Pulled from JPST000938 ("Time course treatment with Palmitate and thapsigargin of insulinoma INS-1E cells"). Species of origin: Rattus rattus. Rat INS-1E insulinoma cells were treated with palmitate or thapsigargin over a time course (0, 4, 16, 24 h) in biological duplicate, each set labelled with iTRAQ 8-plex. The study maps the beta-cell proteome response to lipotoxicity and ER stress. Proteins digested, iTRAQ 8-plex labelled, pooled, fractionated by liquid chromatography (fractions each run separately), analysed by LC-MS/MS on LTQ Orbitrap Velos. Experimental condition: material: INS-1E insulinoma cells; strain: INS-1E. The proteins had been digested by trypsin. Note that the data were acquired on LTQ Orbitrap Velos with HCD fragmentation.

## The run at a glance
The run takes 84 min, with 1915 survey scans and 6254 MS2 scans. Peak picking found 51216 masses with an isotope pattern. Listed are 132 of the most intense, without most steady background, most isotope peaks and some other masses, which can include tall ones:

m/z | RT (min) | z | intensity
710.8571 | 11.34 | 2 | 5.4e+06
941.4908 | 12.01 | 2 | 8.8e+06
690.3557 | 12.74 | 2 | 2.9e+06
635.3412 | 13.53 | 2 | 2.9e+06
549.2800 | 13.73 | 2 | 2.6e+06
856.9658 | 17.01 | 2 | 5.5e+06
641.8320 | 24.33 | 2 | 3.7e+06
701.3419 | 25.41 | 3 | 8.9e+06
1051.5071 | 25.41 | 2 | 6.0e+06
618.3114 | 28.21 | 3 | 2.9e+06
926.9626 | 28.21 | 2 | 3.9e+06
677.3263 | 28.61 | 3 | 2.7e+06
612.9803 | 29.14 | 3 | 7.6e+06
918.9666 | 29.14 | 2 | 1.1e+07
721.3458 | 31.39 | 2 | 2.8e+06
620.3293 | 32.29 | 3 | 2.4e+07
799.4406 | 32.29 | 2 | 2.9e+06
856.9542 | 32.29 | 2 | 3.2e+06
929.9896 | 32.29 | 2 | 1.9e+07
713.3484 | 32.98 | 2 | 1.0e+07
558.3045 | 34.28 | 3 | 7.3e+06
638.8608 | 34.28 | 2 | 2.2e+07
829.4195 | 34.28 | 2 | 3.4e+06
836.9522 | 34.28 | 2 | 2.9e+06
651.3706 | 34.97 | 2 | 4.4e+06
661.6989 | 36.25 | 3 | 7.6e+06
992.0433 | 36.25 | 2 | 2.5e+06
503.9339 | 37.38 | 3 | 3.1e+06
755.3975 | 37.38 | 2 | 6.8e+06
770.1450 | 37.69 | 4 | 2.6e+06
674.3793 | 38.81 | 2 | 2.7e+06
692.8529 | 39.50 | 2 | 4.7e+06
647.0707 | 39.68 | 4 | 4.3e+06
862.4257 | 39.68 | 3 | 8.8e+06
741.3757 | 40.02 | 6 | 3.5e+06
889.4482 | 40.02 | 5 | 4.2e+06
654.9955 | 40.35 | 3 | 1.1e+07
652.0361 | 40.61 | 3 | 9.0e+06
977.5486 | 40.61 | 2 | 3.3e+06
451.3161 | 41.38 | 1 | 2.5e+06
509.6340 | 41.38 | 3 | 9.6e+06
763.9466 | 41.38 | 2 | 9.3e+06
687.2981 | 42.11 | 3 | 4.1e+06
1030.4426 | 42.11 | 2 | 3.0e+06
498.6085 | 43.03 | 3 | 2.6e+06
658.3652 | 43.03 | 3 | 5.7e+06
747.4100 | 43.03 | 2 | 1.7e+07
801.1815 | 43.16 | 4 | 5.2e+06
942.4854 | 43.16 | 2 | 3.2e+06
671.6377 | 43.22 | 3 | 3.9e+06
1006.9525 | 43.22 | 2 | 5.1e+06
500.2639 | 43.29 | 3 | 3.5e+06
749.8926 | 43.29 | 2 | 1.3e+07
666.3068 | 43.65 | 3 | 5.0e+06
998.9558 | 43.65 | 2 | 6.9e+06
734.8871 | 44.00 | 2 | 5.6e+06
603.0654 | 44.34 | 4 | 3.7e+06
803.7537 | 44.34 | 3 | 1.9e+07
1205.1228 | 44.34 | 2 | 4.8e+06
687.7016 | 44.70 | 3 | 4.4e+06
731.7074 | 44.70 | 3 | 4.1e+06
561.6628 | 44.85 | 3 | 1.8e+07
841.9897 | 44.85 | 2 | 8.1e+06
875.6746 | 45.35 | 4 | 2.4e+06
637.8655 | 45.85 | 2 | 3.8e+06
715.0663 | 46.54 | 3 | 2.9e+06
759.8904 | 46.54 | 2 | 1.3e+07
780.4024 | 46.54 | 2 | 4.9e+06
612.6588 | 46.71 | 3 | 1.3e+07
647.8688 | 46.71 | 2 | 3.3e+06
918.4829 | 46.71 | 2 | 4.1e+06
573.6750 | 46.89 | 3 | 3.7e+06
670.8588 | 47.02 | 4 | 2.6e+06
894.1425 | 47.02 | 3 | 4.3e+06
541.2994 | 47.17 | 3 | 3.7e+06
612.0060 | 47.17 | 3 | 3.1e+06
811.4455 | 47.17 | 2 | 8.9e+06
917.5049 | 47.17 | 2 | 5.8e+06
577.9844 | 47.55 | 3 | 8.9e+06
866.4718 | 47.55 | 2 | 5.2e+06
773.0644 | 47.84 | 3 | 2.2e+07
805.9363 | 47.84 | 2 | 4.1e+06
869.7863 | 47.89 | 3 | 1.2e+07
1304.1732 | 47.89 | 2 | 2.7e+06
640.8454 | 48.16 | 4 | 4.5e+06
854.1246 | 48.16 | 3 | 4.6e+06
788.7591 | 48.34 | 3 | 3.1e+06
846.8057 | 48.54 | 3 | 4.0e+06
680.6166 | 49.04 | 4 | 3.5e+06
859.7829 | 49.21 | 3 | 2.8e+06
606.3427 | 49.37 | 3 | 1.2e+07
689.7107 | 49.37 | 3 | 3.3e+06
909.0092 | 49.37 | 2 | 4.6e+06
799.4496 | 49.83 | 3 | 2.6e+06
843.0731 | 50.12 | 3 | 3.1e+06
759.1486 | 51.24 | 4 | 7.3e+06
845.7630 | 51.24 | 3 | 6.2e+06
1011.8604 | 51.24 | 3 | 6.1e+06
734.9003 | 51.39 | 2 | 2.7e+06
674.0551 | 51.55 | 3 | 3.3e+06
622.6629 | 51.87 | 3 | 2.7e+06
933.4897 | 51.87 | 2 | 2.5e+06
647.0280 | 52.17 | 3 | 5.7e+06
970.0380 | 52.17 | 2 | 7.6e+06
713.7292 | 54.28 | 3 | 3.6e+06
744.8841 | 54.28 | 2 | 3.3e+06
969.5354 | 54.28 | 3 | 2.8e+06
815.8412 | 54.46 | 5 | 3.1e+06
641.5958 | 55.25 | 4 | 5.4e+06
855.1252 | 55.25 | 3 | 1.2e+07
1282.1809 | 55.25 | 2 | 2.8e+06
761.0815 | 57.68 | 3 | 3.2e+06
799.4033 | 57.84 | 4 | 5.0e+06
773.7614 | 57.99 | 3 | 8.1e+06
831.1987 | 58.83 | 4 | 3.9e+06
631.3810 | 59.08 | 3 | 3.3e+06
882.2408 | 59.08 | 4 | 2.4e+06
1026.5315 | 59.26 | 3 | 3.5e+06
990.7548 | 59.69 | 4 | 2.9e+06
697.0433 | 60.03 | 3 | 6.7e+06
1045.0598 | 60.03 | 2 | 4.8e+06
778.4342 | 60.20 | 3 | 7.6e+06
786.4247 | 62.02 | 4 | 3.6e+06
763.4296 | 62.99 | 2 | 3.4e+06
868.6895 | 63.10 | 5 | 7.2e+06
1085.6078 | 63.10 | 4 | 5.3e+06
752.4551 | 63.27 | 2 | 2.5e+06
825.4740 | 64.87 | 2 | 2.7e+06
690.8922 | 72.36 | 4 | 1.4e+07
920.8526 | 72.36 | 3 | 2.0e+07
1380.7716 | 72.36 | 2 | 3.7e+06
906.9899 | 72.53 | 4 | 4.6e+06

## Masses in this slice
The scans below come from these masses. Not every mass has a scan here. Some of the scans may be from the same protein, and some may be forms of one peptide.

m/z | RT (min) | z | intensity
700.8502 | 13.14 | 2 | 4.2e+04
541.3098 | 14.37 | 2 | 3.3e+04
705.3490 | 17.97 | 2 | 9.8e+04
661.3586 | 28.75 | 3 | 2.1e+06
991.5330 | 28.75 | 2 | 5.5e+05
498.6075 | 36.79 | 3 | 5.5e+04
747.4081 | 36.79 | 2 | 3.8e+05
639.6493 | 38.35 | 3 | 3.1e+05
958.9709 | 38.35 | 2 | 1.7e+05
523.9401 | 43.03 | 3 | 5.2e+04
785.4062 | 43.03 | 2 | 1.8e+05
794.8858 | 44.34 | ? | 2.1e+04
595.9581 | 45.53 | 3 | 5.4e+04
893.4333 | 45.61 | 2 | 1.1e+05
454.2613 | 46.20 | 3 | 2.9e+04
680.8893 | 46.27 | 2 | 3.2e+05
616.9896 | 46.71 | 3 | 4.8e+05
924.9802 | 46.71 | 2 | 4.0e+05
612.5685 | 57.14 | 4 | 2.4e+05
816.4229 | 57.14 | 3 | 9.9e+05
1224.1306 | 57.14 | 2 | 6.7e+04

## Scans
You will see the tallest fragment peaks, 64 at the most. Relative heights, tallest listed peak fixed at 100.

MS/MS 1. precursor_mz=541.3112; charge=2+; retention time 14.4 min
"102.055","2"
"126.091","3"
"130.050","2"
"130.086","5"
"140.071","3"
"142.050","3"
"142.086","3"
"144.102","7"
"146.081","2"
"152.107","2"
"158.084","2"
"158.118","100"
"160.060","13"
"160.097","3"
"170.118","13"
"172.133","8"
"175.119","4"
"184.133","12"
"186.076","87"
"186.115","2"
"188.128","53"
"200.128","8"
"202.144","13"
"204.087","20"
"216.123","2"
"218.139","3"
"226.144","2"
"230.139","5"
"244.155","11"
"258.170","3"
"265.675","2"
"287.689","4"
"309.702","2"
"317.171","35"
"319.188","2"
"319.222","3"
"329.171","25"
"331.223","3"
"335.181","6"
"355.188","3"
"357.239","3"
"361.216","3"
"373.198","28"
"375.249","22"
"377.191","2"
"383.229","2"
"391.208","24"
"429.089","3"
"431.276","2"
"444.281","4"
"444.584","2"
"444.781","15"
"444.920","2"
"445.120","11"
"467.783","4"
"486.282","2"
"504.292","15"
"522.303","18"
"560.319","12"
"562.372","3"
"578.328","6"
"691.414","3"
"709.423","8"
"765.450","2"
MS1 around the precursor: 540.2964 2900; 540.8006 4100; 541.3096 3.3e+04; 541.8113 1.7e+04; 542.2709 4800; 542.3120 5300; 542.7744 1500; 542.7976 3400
Peak assignments: none made
Assignment: no confident match

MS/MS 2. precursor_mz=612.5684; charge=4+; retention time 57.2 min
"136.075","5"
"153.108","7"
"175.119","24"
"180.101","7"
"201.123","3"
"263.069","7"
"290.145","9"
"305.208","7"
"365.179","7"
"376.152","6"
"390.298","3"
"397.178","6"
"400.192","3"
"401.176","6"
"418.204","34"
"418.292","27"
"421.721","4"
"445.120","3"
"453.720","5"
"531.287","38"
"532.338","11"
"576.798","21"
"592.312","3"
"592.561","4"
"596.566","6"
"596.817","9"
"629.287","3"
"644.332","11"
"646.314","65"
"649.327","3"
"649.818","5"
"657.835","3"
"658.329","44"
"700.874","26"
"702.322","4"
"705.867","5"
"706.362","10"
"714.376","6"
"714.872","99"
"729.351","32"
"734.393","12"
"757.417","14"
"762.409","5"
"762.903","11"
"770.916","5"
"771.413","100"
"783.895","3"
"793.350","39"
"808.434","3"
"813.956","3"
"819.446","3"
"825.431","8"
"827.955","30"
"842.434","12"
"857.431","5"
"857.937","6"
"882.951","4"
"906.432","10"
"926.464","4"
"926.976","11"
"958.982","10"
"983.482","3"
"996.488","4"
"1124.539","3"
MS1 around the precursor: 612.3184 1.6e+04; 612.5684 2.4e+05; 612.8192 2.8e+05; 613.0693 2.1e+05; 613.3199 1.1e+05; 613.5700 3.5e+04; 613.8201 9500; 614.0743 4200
Peak assignments: {"175.119": "y1", "290.145": "y2", "418.204": "y3", "531.287": "y4", "646.314": "y5", "793.350": "y6", "397.178": "y6++", "906.432": "y7", "453.720": "y7++", "783.895": "y12++", "857.431": "y13++", "418.292": "b1", "532.338": "b2", "734.393": "b4", "996.488": "b6", "576.798": "b7++", "658.329": "b8++", "714.872": "b9++", "771.413": "b10++", "827.955": "b11++", "958.982": "b13++", "400.192": "y3-H2O", "401.176": "y3-NH3", "629.287": "y5-NH3", "729.351": "y6-CH4SO", "365.179": "y6-CH4SO++", "842.434": "y7-CH4SO", "421.721": "y7-CH4SO++", "825.431": "y13-CH4SO++", "649.327": "b8-H2O++", "649.818": "b8-NH3++", "705.867": "b9-H2O++", "706.362": "b9-NH3++", "762.409": "b10-H2O++", "762.903": "b10-NH3++", "819.446": "b11-NH3++", "390.298": "a1", "596.566": "precursor-CH4SO++++", "263.069": "M[Oxidation]D internal", "376.152": "LM[Oxidation]D internal", "136.075": "imm(Y)", "305.208": "intact tag", "596.817": "precursor-CH4SO++++ iso1", "857.937": "y13++ iso1"}
Assignment: [iTRAQ8plex]-LNSDFDRYLLLM[Oxidation]DLQDR
Match confidence: confident, 99%
Source protein: NADP-dependent malic enzyme (Me1, P13697, Rattus norvegicus)

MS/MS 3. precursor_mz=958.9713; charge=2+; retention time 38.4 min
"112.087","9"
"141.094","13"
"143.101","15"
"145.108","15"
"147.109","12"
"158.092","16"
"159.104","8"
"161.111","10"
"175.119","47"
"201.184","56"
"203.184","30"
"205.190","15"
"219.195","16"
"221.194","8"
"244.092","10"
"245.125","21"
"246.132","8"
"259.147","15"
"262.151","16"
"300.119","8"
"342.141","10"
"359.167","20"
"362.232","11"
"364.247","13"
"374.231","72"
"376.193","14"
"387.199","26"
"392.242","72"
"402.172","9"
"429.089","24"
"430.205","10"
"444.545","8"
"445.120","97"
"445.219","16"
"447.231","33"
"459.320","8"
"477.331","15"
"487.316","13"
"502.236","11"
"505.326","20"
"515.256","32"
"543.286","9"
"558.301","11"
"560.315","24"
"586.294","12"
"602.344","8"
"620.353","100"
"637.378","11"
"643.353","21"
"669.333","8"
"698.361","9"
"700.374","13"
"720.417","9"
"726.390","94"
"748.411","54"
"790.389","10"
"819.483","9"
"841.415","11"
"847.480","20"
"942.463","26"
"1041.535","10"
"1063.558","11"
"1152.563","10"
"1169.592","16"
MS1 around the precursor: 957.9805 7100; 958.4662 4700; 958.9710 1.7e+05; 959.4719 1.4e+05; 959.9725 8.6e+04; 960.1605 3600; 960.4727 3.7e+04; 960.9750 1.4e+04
Peak assignments: {"175.119": "y1", "262.151": "y2", "376.193": "y3", "447.231": "y4", "560.315": "y5", "392.242": "b1", "505.326": "b2", "620.353": "b3", "748.411": "b4", "847.480": "b5", "1063.558": "b7", "158.092": "y1-NH3", "245.125": "y2-NH3", "359.167": "y3-NH3", "430.205": "y4-NH3", "543.286": "y5-NH3", "643.353": "y6-CH4SO", "790.389": "y7-CH4SO", "487.316": "b2-H2O", "602.344": "b3-H2O", "364.247": "a1", "477.331": "a2", "720.417": "a4", "819.483": "a5", "112.087": "imm(R-NH3)", "246.132": "y2-NH3 iso1"}
Assignment: [iTRAQ8plex]-SLDQVTDM[Oxidation]M[Oxidation]IANSR
Match confidence: confident, 99%
Source protein: Par-6 (Partitioning defective 6) homolog beta (C. elegans) (Predicted) (Pard6b, A6JXM9, Rattus norvegicus)

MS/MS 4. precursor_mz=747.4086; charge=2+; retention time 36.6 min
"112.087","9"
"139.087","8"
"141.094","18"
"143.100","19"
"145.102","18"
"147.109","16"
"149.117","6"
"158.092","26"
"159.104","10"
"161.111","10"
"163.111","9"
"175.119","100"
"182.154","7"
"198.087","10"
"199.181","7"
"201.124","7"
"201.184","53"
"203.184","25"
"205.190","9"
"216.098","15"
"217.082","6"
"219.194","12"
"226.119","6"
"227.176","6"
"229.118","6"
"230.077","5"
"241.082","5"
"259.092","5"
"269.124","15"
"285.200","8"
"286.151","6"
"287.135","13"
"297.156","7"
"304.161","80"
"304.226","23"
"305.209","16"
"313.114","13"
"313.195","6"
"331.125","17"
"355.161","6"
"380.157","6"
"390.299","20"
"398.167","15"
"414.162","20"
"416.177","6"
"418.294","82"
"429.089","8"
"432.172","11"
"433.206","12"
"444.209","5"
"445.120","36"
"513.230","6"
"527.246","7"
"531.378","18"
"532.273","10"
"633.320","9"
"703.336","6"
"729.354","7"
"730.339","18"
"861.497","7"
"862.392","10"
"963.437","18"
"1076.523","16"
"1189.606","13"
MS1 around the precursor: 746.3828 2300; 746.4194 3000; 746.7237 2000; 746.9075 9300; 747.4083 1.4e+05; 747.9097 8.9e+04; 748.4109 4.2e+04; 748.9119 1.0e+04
Peak assignments: {"175.119": "y1", "304.161": "y2", "433.206": "y3", "532.273": "y4", "633.320": "y5", "862.392": "y7", "963.437": "y8", "1076.523": "y9", "418.294": "b1", "531.378": "b2", "861.497": "b5", "158.092": "y1-NH3", "286.151": "y2-H2O", "287.135": "y2-NH3", "416.177": "y3-NH3", "729.354": "y6-H2O", "730.339": "y6-NH3", "390.299": "a1", "198.087": "NT-H2O internal", "201.124": "TV internal", "216.098": "NT internal", "217.082": "TD internal", "229.118": "VE internal", "230.077": "DN internal", "241.082": "EE-H2O internal", "259.092": "EE internal", "313.114": "TDN-H2O internal", "331.125": "TDN internal", "432.172": "TDNT internal", "444.209": "ITDN internal", "112.087": "imm(R-NH3)", "305.209": "intact tag"}
Assignment: [iTRAQ8plex]-LITDNTVEER
Match confidence: confident, 99%
Source protein: SWI/SNF related, matrix associated, actin dependent regulator of chromatin, subfamily a, member 1 (Smarca1, A0A8I5YCJ3, Rattus norvegicus)

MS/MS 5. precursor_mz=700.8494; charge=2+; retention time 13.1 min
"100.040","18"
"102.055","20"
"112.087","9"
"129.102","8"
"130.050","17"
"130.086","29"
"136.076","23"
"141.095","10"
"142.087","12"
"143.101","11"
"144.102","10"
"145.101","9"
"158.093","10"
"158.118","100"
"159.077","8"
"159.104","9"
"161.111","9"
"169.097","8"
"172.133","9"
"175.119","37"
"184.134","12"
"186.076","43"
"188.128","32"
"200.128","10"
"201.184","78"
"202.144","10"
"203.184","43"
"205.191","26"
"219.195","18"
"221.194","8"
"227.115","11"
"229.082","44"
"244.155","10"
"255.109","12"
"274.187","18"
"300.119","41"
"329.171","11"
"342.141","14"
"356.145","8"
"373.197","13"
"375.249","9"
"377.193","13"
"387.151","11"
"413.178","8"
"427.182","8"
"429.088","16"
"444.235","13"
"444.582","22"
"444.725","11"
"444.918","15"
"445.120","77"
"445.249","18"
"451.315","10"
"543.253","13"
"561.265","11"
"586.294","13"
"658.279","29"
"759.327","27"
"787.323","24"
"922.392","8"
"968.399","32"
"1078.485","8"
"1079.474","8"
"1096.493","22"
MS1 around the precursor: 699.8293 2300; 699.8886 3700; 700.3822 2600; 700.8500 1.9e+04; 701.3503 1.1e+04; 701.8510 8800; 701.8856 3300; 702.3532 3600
Peak assignments: {"451.315": "y1", "100.040": "b1", "229.082": "b2", "300.119": "b3", "387.151": "b4", "543.253": "b5", "658.279": "b6", "787.323": "b7", "759.327": "a7", "102.055": "imm(E)", "112.087": "imm(R-NH3)", "136.076": "imm(Y)"}
Assignment: [Acetyl]-GEASRDEYK[iTRAQ8plex]
Match confidence: confident, 99%
Source protein: MIF4G domain-containing protein (Mif4gd, Q6AXU7, Rattus norvegicus)

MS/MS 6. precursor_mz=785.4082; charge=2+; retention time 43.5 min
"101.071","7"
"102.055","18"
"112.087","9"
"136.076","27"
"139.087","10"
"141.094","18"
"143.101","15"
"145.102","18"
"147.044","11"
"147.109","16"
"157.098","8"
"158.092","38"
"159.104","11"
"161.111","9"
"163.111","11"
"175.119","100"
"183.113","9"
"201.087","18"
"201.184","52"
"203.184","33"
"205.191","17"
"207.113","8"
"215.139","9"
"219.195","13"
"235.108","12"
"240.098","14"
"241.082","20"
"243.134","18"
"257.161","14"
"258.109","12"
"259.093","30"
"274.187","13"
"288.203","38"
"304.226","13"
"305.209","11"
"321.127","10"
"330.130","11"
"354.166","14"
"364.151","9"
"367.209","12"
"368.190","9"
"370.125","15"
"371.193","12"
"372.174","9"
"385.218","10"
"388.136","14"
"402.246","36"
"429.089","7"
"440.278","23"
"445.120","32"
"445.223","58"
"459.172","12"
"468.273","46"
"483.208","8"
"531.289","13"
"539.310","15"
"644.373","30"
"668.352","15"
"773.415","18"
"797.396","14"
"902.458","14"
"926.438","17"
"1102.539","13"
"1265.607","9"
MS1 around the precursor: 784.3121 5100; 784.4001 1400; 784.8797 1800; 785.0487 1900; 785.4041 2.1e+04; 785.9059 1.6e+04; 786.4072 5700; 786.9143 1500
Peak assignments: {"175.119": "y1", "274.187": "y2", "402.246": "y3", "531.289": "y4", "644.373": "y5", "773.415": "y6", "902.458": "y7", "1102.539": "y9", "468.273": "b1", "539.310": "b2", "668.352": "b3", "797.396": "b4", "926.438": "b5", "158.092": "y1-NH3", "257.161": "y2-NH3", "385.218": "y3-NH3", "440.278": "a1", "330.130": "AEE internal", "354.166": "EEL-H2O internal", "370.125": "EEE-H2O internal", "371.193": "LEQ internal", "372.174": "EEL internal", "388.136": "EEE internal", "459.172": "AEEE internal", "101.071": "imm(Q)", "102.055": "imm(E)", "112.087": "imm(R-NH3)", "136.076": "imm(Y)", "305.209": "intact tag"}
Assignment: [iTRAQ8plex]-YAEEELEQVR
Match confidence: confident, 99%
Source protein: Stromal interaction molecule 1 (Stim1, P84903, Rattus norvegicus)

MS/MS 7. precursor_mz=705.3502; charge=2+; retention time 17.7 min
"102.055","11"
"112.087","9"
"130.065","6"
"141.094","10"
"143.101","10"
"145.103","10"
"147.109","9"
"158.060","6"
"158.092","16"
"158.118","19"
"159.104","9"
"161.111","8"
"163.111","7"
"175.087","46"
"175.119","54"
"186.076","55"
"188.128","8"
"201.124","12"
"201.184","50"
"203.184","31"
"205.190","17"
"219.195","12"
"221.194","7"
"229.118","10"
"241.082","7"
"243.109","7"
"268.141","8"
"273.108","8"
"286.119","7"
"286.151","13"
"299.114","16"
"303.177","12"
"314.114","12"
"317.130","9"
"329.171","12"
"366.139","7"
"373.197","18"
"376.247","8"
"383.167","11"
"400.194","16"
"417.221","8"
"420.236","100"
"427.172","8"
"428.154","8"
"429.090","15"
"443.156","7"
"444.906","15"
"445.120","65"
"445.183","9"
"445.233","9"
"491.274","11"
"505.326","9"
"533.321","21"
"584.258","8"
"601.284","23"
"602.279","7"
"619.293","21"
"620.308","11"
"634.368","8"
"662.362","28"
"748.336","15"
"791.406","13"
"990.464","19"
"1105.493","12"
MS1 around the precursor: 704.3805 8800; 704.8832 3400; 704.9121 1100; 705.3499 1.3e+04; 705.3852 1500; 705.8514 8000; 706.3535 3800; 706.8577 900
Peak assignments: {"175.119": "y1", "303.177": "y2", "417.221": "y3", "619.293": "y4", "748.336": "y5", "990.464": "y7", "420.236": "b1", "533.321": "b2", "662.362": "b3", "791.406": "b4", "158.092": "y1-NH3", "286.151": "y2-NH3", "400.194": "y3-NH3", "601.284": "y4-H2O", "505.326": "a2", "634.368": "a3", "445.183": "W[Oxidation]NQ internal", "102.055": "imm(E)", "112.087": "imm(R-NH3)", "602.279": "y4-H2O iso1", "620.308": "y4 iso1"}
Assignment: [iTRAQ8plex]-DLEEW[Oxidation]NQR
Match confidence: fairly confident, 90%
Source protein: Clathrin light chain B (Cltb, P08082, Rattus norvegicus)

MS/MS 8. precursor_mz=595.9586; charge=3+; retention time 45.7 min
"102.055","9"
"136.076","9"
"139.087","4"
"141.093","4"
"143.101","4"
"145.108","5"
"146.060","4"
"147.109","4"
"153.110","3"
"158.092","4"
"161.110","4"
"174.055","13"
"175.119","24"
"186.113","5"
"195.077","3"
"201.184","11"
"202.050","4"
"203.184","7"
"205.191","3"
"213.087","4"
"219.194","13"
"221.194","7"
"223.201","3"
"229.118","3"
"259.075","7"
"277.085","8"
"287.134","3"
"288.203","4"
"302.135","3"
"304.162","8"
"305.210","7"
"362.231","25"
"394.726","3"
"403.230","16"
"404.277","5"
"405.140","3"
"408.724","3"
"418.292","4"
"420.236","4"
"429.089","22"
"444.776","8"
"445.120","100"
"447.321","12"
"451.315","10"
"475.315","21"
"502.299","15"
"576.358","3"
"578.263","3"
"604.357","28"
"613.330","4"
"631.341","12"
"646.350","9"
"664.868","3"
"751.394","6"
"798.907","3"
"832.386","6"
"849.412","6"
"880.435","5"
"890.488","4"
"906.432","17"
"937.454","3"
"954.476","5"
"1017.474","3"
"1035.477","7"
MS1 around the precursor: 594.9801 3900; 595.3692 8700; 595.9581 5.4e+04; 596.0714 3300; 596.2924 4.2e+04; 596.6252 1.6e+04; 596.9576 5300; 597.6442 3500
Peak assignments: {"175.119": "y1", "304.162": "y2", "403.230": "y3", "502.299": "y4", "631.341": "y5", "849.412": "y6", "906.432": "y7", "1035.477": "y8", "362.231": "b1", "475.315": "b2", "604.357": "b3", "751.394": "b4", "880.435": "b5", "937.454": "b6", "158.092": "y1-NH3", "287.134": "y2-NH3", "613.330": "y5-H2O", "832.386": "y6-NH3", "1017.474": "y8-H2O", "447.321": "a2", "576.358": "a3", "405.140": "EGW[Dioxidation] internal", "102.055": "imm(E)", "305.210": "intact tag"}
Assignment: [iTRAQ8plex]-GLEM[Oxidation]EGW[Dioxidation]EVVER
Match confidence: fairly confident, 90%
Source protein: DnaJ homolog subfamily C member 11 (Dnajc11, A6IUF7, Rattus norvegicus)

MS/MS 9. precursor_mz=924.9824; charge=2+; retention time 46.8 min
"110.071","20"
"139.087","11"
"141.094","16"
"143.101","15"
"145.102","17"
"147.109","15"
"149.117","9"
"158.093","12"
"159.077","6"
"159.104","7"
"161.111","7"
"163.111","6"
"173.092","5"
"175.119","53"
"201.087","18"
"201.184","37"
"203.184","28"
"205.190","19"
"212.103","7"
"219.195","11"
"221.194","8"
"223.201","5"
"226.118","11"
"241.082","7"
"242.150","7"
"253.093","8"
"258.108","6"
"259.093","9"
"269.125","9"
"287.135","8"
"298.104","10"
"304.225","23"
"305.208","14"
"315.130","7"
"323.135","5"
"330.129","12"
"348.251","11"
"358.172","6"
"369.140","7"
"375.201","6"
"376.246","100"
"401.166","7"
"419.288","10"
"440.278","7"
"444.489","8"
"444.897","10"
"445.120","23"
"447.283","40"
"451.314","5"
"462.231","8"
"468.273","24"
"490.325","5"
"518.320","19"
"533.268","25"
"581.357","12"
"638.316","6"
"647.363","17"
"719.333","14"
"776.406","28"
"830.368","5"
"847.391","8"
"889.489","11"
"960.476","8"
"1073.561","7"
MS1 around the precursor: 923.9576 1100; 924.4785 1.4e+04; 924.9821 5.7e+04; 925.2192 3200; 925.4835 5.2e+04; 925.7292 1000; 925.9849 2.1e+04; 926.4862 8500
Peak assignments: {"175.119": "y1", "375.201": "y3", "462.231": "y4", "533.268": "y5", "719.333": "y7", "847.391": "y8", "960.476": "y9", "1073.561": "y10", "376.246": "b1", "447.283": "b2", "518.320": "b3", "647.363": "b4", "776.406": "b5", "889.489": "b6", "158.093": "y1-NH3", "287.135": "y2-NH3", "358.172": "y3-NH3", "830.368": "y8-NH3", "348.251": "a1", "419.288": "a2", "490.325": "a3", "159.077": "AS internal", "173.092": "AE-CO internal", "201.087": "AE internal", "241.082": "EE-H2O internal", "242.150": "LQ internal", "258.108": "GEA internal", "259.093": "EE internal", "315.130": "QGE internal", "330.129": "AEE internal", "401.166": "AAEE internal", "305.208": "intact tag"}
Assignment: [iTRAQ8plex]-AAAEELLQGEASAER
Match confidence: confident, 99%
Source protein: Tubulin-specific chaperone C (Tbcc, M0R7S2, Rattus norvegicus)

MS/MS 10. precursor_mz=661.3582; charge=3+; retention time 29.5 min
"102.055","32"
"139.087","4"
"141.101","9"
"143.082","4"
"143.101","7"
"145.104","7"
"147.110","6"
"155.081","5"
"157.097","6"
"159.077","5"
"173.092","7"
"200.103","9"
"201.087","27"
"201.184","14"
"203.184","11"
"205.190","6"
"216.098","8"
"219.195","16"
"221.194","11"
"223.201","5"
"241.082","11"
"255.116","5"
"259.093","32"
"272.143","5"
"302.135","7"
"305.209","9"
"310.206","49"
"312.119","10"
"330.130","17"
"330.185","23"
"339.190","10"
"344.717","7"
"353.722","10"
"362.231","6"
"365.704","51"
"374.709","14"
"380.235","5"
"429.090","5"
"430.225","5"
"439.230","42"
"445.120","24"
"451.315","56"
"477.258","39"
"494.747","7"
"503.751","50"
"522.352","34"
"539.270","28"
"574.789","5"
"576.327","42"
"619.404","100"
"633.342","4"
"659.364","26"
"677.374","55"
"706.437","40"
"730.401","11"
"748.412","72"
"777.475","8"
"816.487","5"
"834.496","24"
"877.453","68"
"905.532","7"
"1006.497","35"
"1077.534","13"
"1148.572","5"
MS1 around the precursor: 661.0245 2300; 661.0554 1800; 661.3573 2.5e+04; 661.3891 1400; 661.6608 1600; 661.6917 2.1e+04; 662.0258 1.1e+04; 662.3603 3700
Peak assignments: {"451.315": "y1", "522.352": "y2", "619.404": "y3", "310.206": "y3++", "706.437": "y4", "353.722": "y4++", "777.475": "y5", "834.496": "y6", "905.532": "y7", "362.231": "b1", "477.258": "b2", "576.327": "b3", "677.374": "b4", "748.412": "b5", "877.453": "b6", "1006.497": "b7", "1077.534": "b8", "1148.572": "b9", "344.717": "y4-H2O++", "380.235": "y5-H2O++", "816.487": "y6-H2O", "659.364": "b4-H2O", "730.401": "b5-H2O", "143.082": "AA internal", "155.081": "TA-H2O internal", "159.077": "AS internal", "173.092": "TA internal", "200.103": "AAG internal", "201.087": "AE internal", "216.098": "GAS internal", "241.082": "EE-H2O internal", "259.093": "EE internal", "302.135": "TAE internal", "312.119": "AEE-H2O internal", "330.130": "AEE internal", "102.055": "imm(E)", "305.209": "intact tag"}
Assignment: [iTRAQ8plex]-GDVTAEEAAGASPAK[iTRAQ8plex]
Match confidence: confident, 99%
Source protein: MARCKS-related protein (Marcksl1, Q9EPH2, Rattus norvegicus)

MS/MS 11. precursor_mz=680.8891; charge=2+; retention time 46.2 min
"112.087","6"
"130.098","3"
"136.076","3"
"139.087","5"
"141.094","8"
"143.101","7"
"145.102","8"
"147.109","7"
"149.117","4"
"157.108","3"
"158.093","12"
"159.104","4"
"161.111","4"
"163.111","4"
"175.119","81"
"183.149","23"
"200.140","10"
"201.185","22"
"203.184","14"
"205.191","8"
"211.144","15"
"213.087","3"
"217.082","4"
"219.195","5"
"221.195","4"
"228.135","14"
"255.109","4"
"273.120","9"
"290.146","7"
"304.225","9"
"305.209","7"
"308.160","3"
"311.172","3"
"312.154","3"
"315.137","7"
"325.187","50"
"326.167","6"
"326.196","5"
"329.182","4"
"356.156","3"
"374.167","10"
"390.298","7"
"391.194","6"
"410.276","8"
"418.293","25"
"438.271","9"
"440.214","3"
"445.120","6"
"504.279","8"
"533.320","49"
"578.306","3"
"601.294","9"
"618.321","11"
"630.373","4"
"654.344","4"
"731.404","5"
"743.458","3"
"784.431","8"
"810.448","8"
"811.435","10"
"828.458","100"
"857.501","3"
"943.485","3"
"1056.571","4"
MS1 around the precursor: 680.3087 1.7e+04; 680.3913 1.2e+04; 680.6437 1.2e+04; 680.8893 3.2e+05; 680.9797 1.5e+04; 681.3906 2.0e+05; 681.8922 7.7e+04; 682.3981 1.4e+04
Peak assignments: {"175.119": "y1", "290.146": "y2", "391.194": "y3", "504.279": "y4", "618.321": "y5", "731.404": "y6", "828.458": "y7", "943.485": "y8", "418.293": "b1", "533.320": "b2", "630.373": "b3", "743.458": "b4", "857.501": "b5", "157.108": "y1-H2O", "158.093": "y1-NH3", "273.120": "y2-NH3", "374.167": "y3-NH3", "601.294": "y5-NH3", "810.448": "y7-H2O", "811.435": "y7-NH3", "390.298": "a1", "183.149": "PI-CO internal", "200.140": "IN-CO internal", "211.144": "PI internal", "213.087": "DP internal", "217.082": "TD internal", "228.135": "IN internal", "311.172": "NLT-H2O internal", "325.187": "PIN internal", "326.167": "DPI internal", "329.182": "NLT internal", "438.271": "PINL internal", "440.214": "DPIN internal", "654.344": "PINLTD internal", "112.087": "imm(R-NH3)", "305.209": "intact tag", "326.196": "PIN internal iso1"}
Assignment: [iTRAQ8plex]-LDPINLTDR
Match confidence: confident, 99%
Source protein: RNA 3'-terminal phosphate cyclase (Rtca, A0A8I6AF49, Rattus norvegicus)

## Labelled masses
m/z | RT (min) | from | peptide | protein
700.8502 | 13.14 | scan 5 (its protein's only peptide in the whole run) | [Acetyl]-GEASRDEYK[iTRAQ8plex] | Mif4gd (rests on one peptide)
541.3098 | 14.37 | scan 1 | unlabelled | -
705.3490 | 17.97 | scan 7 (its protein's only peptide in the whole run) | [iTRAQ8plex]-DLEEW[Oxidation]NQR | Cltb (rests on one peptide)
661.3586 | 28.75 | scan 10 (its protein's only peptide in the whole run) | [iTRAQ8plex]-GDVTAEEAAGASPAK[iTRAQ8plex] | Marcksl1 (rests on one peptide)
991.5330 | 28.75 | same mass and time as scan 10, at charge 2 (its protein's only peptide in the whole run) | [iTRAQ8plex]-GDVTAEEAAGASPAK[iTRAQ8plex] | Marcksl1 (rests on one peptide)
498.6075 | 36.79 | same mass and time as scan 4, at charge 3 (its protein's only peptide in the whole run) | [iTRAQ8plex]-LITDNTVEER | Smarca1 (rests on one peptide)
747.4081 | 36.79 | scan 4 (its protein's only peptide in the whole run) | [iTRAQ8plex]-LITDNTVEER | Smarca1 (rests on one peptide)
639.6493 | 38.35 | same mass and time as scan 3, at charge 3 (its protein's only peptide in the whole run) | [iTRAQ8plex]-SLDQVTDM[Oxidation]M[Oxidation]IANSR | Pard6b (rests on one peptide)
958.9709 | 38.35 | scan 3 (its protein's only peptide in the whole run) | [iTRAQ8plex]-SLDQVTDM[Oxidation]M[Oxidation]IANSR | Pard6b (rests on one peptide)
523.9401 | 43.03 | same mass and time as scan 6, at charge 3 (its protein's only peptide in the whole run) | [iTRAQ8plex]-YAEEELEQVR | Stim1 (rests on one peptide)
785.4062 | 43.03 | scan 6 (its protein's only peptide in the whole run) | [iTRAQ8plex]-YAEEELEQVR | Stim1 (rests on one peptide)
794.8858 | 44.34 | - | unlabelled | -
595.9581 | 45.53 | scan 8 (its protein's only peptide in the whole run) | [iTRAQ8plex]-GLEM[Oxidation]EGW[Dioxidation]EVVER | Dnajc11 (rests on one peptide)
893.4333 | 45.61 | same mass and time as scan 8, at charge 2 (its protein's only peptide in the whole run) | [iTRAQ8plex]-GLEM[Oxidation]EGW[Dioxidation]EVVER | Dnajc11 (rests on one peptide)
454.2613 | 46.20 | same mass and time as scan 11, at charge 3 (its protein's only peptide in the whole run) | [iTRAQ8plex]-LDPINLTDR | Rtca (rests on one peptide)
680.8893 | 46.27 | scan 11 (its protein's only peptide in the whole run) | [iTRAQ8plex]-LDPINLTDR | Rtca (rests on one peptide)
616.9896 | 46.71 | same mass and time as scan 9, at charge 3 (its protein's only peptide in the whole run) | [iTRAQ8plex]-AAAEELLQGEASAER | Tbcc (rests on one peptide)
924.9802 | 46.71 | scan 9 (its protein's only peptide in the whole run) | [iTRAQ8plex]-AAAEELLQGEASAER | Tbcc (rests on one peptide)
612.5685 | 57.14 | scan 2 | [iTRAQ8plex]-LNSDFDRYLLLM[Oxidation]DLQDR | Me1
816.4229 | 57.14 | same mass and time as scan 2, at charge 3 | [iTRAQ8plex]-LNSDFDRYLLLM[Oxidation]DLQDR | Me1
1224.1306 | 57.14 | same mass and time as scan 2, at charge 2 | [iTRAQ8plex]-LNSDFDRYLLLM[Oxidation]DLQDR | Me1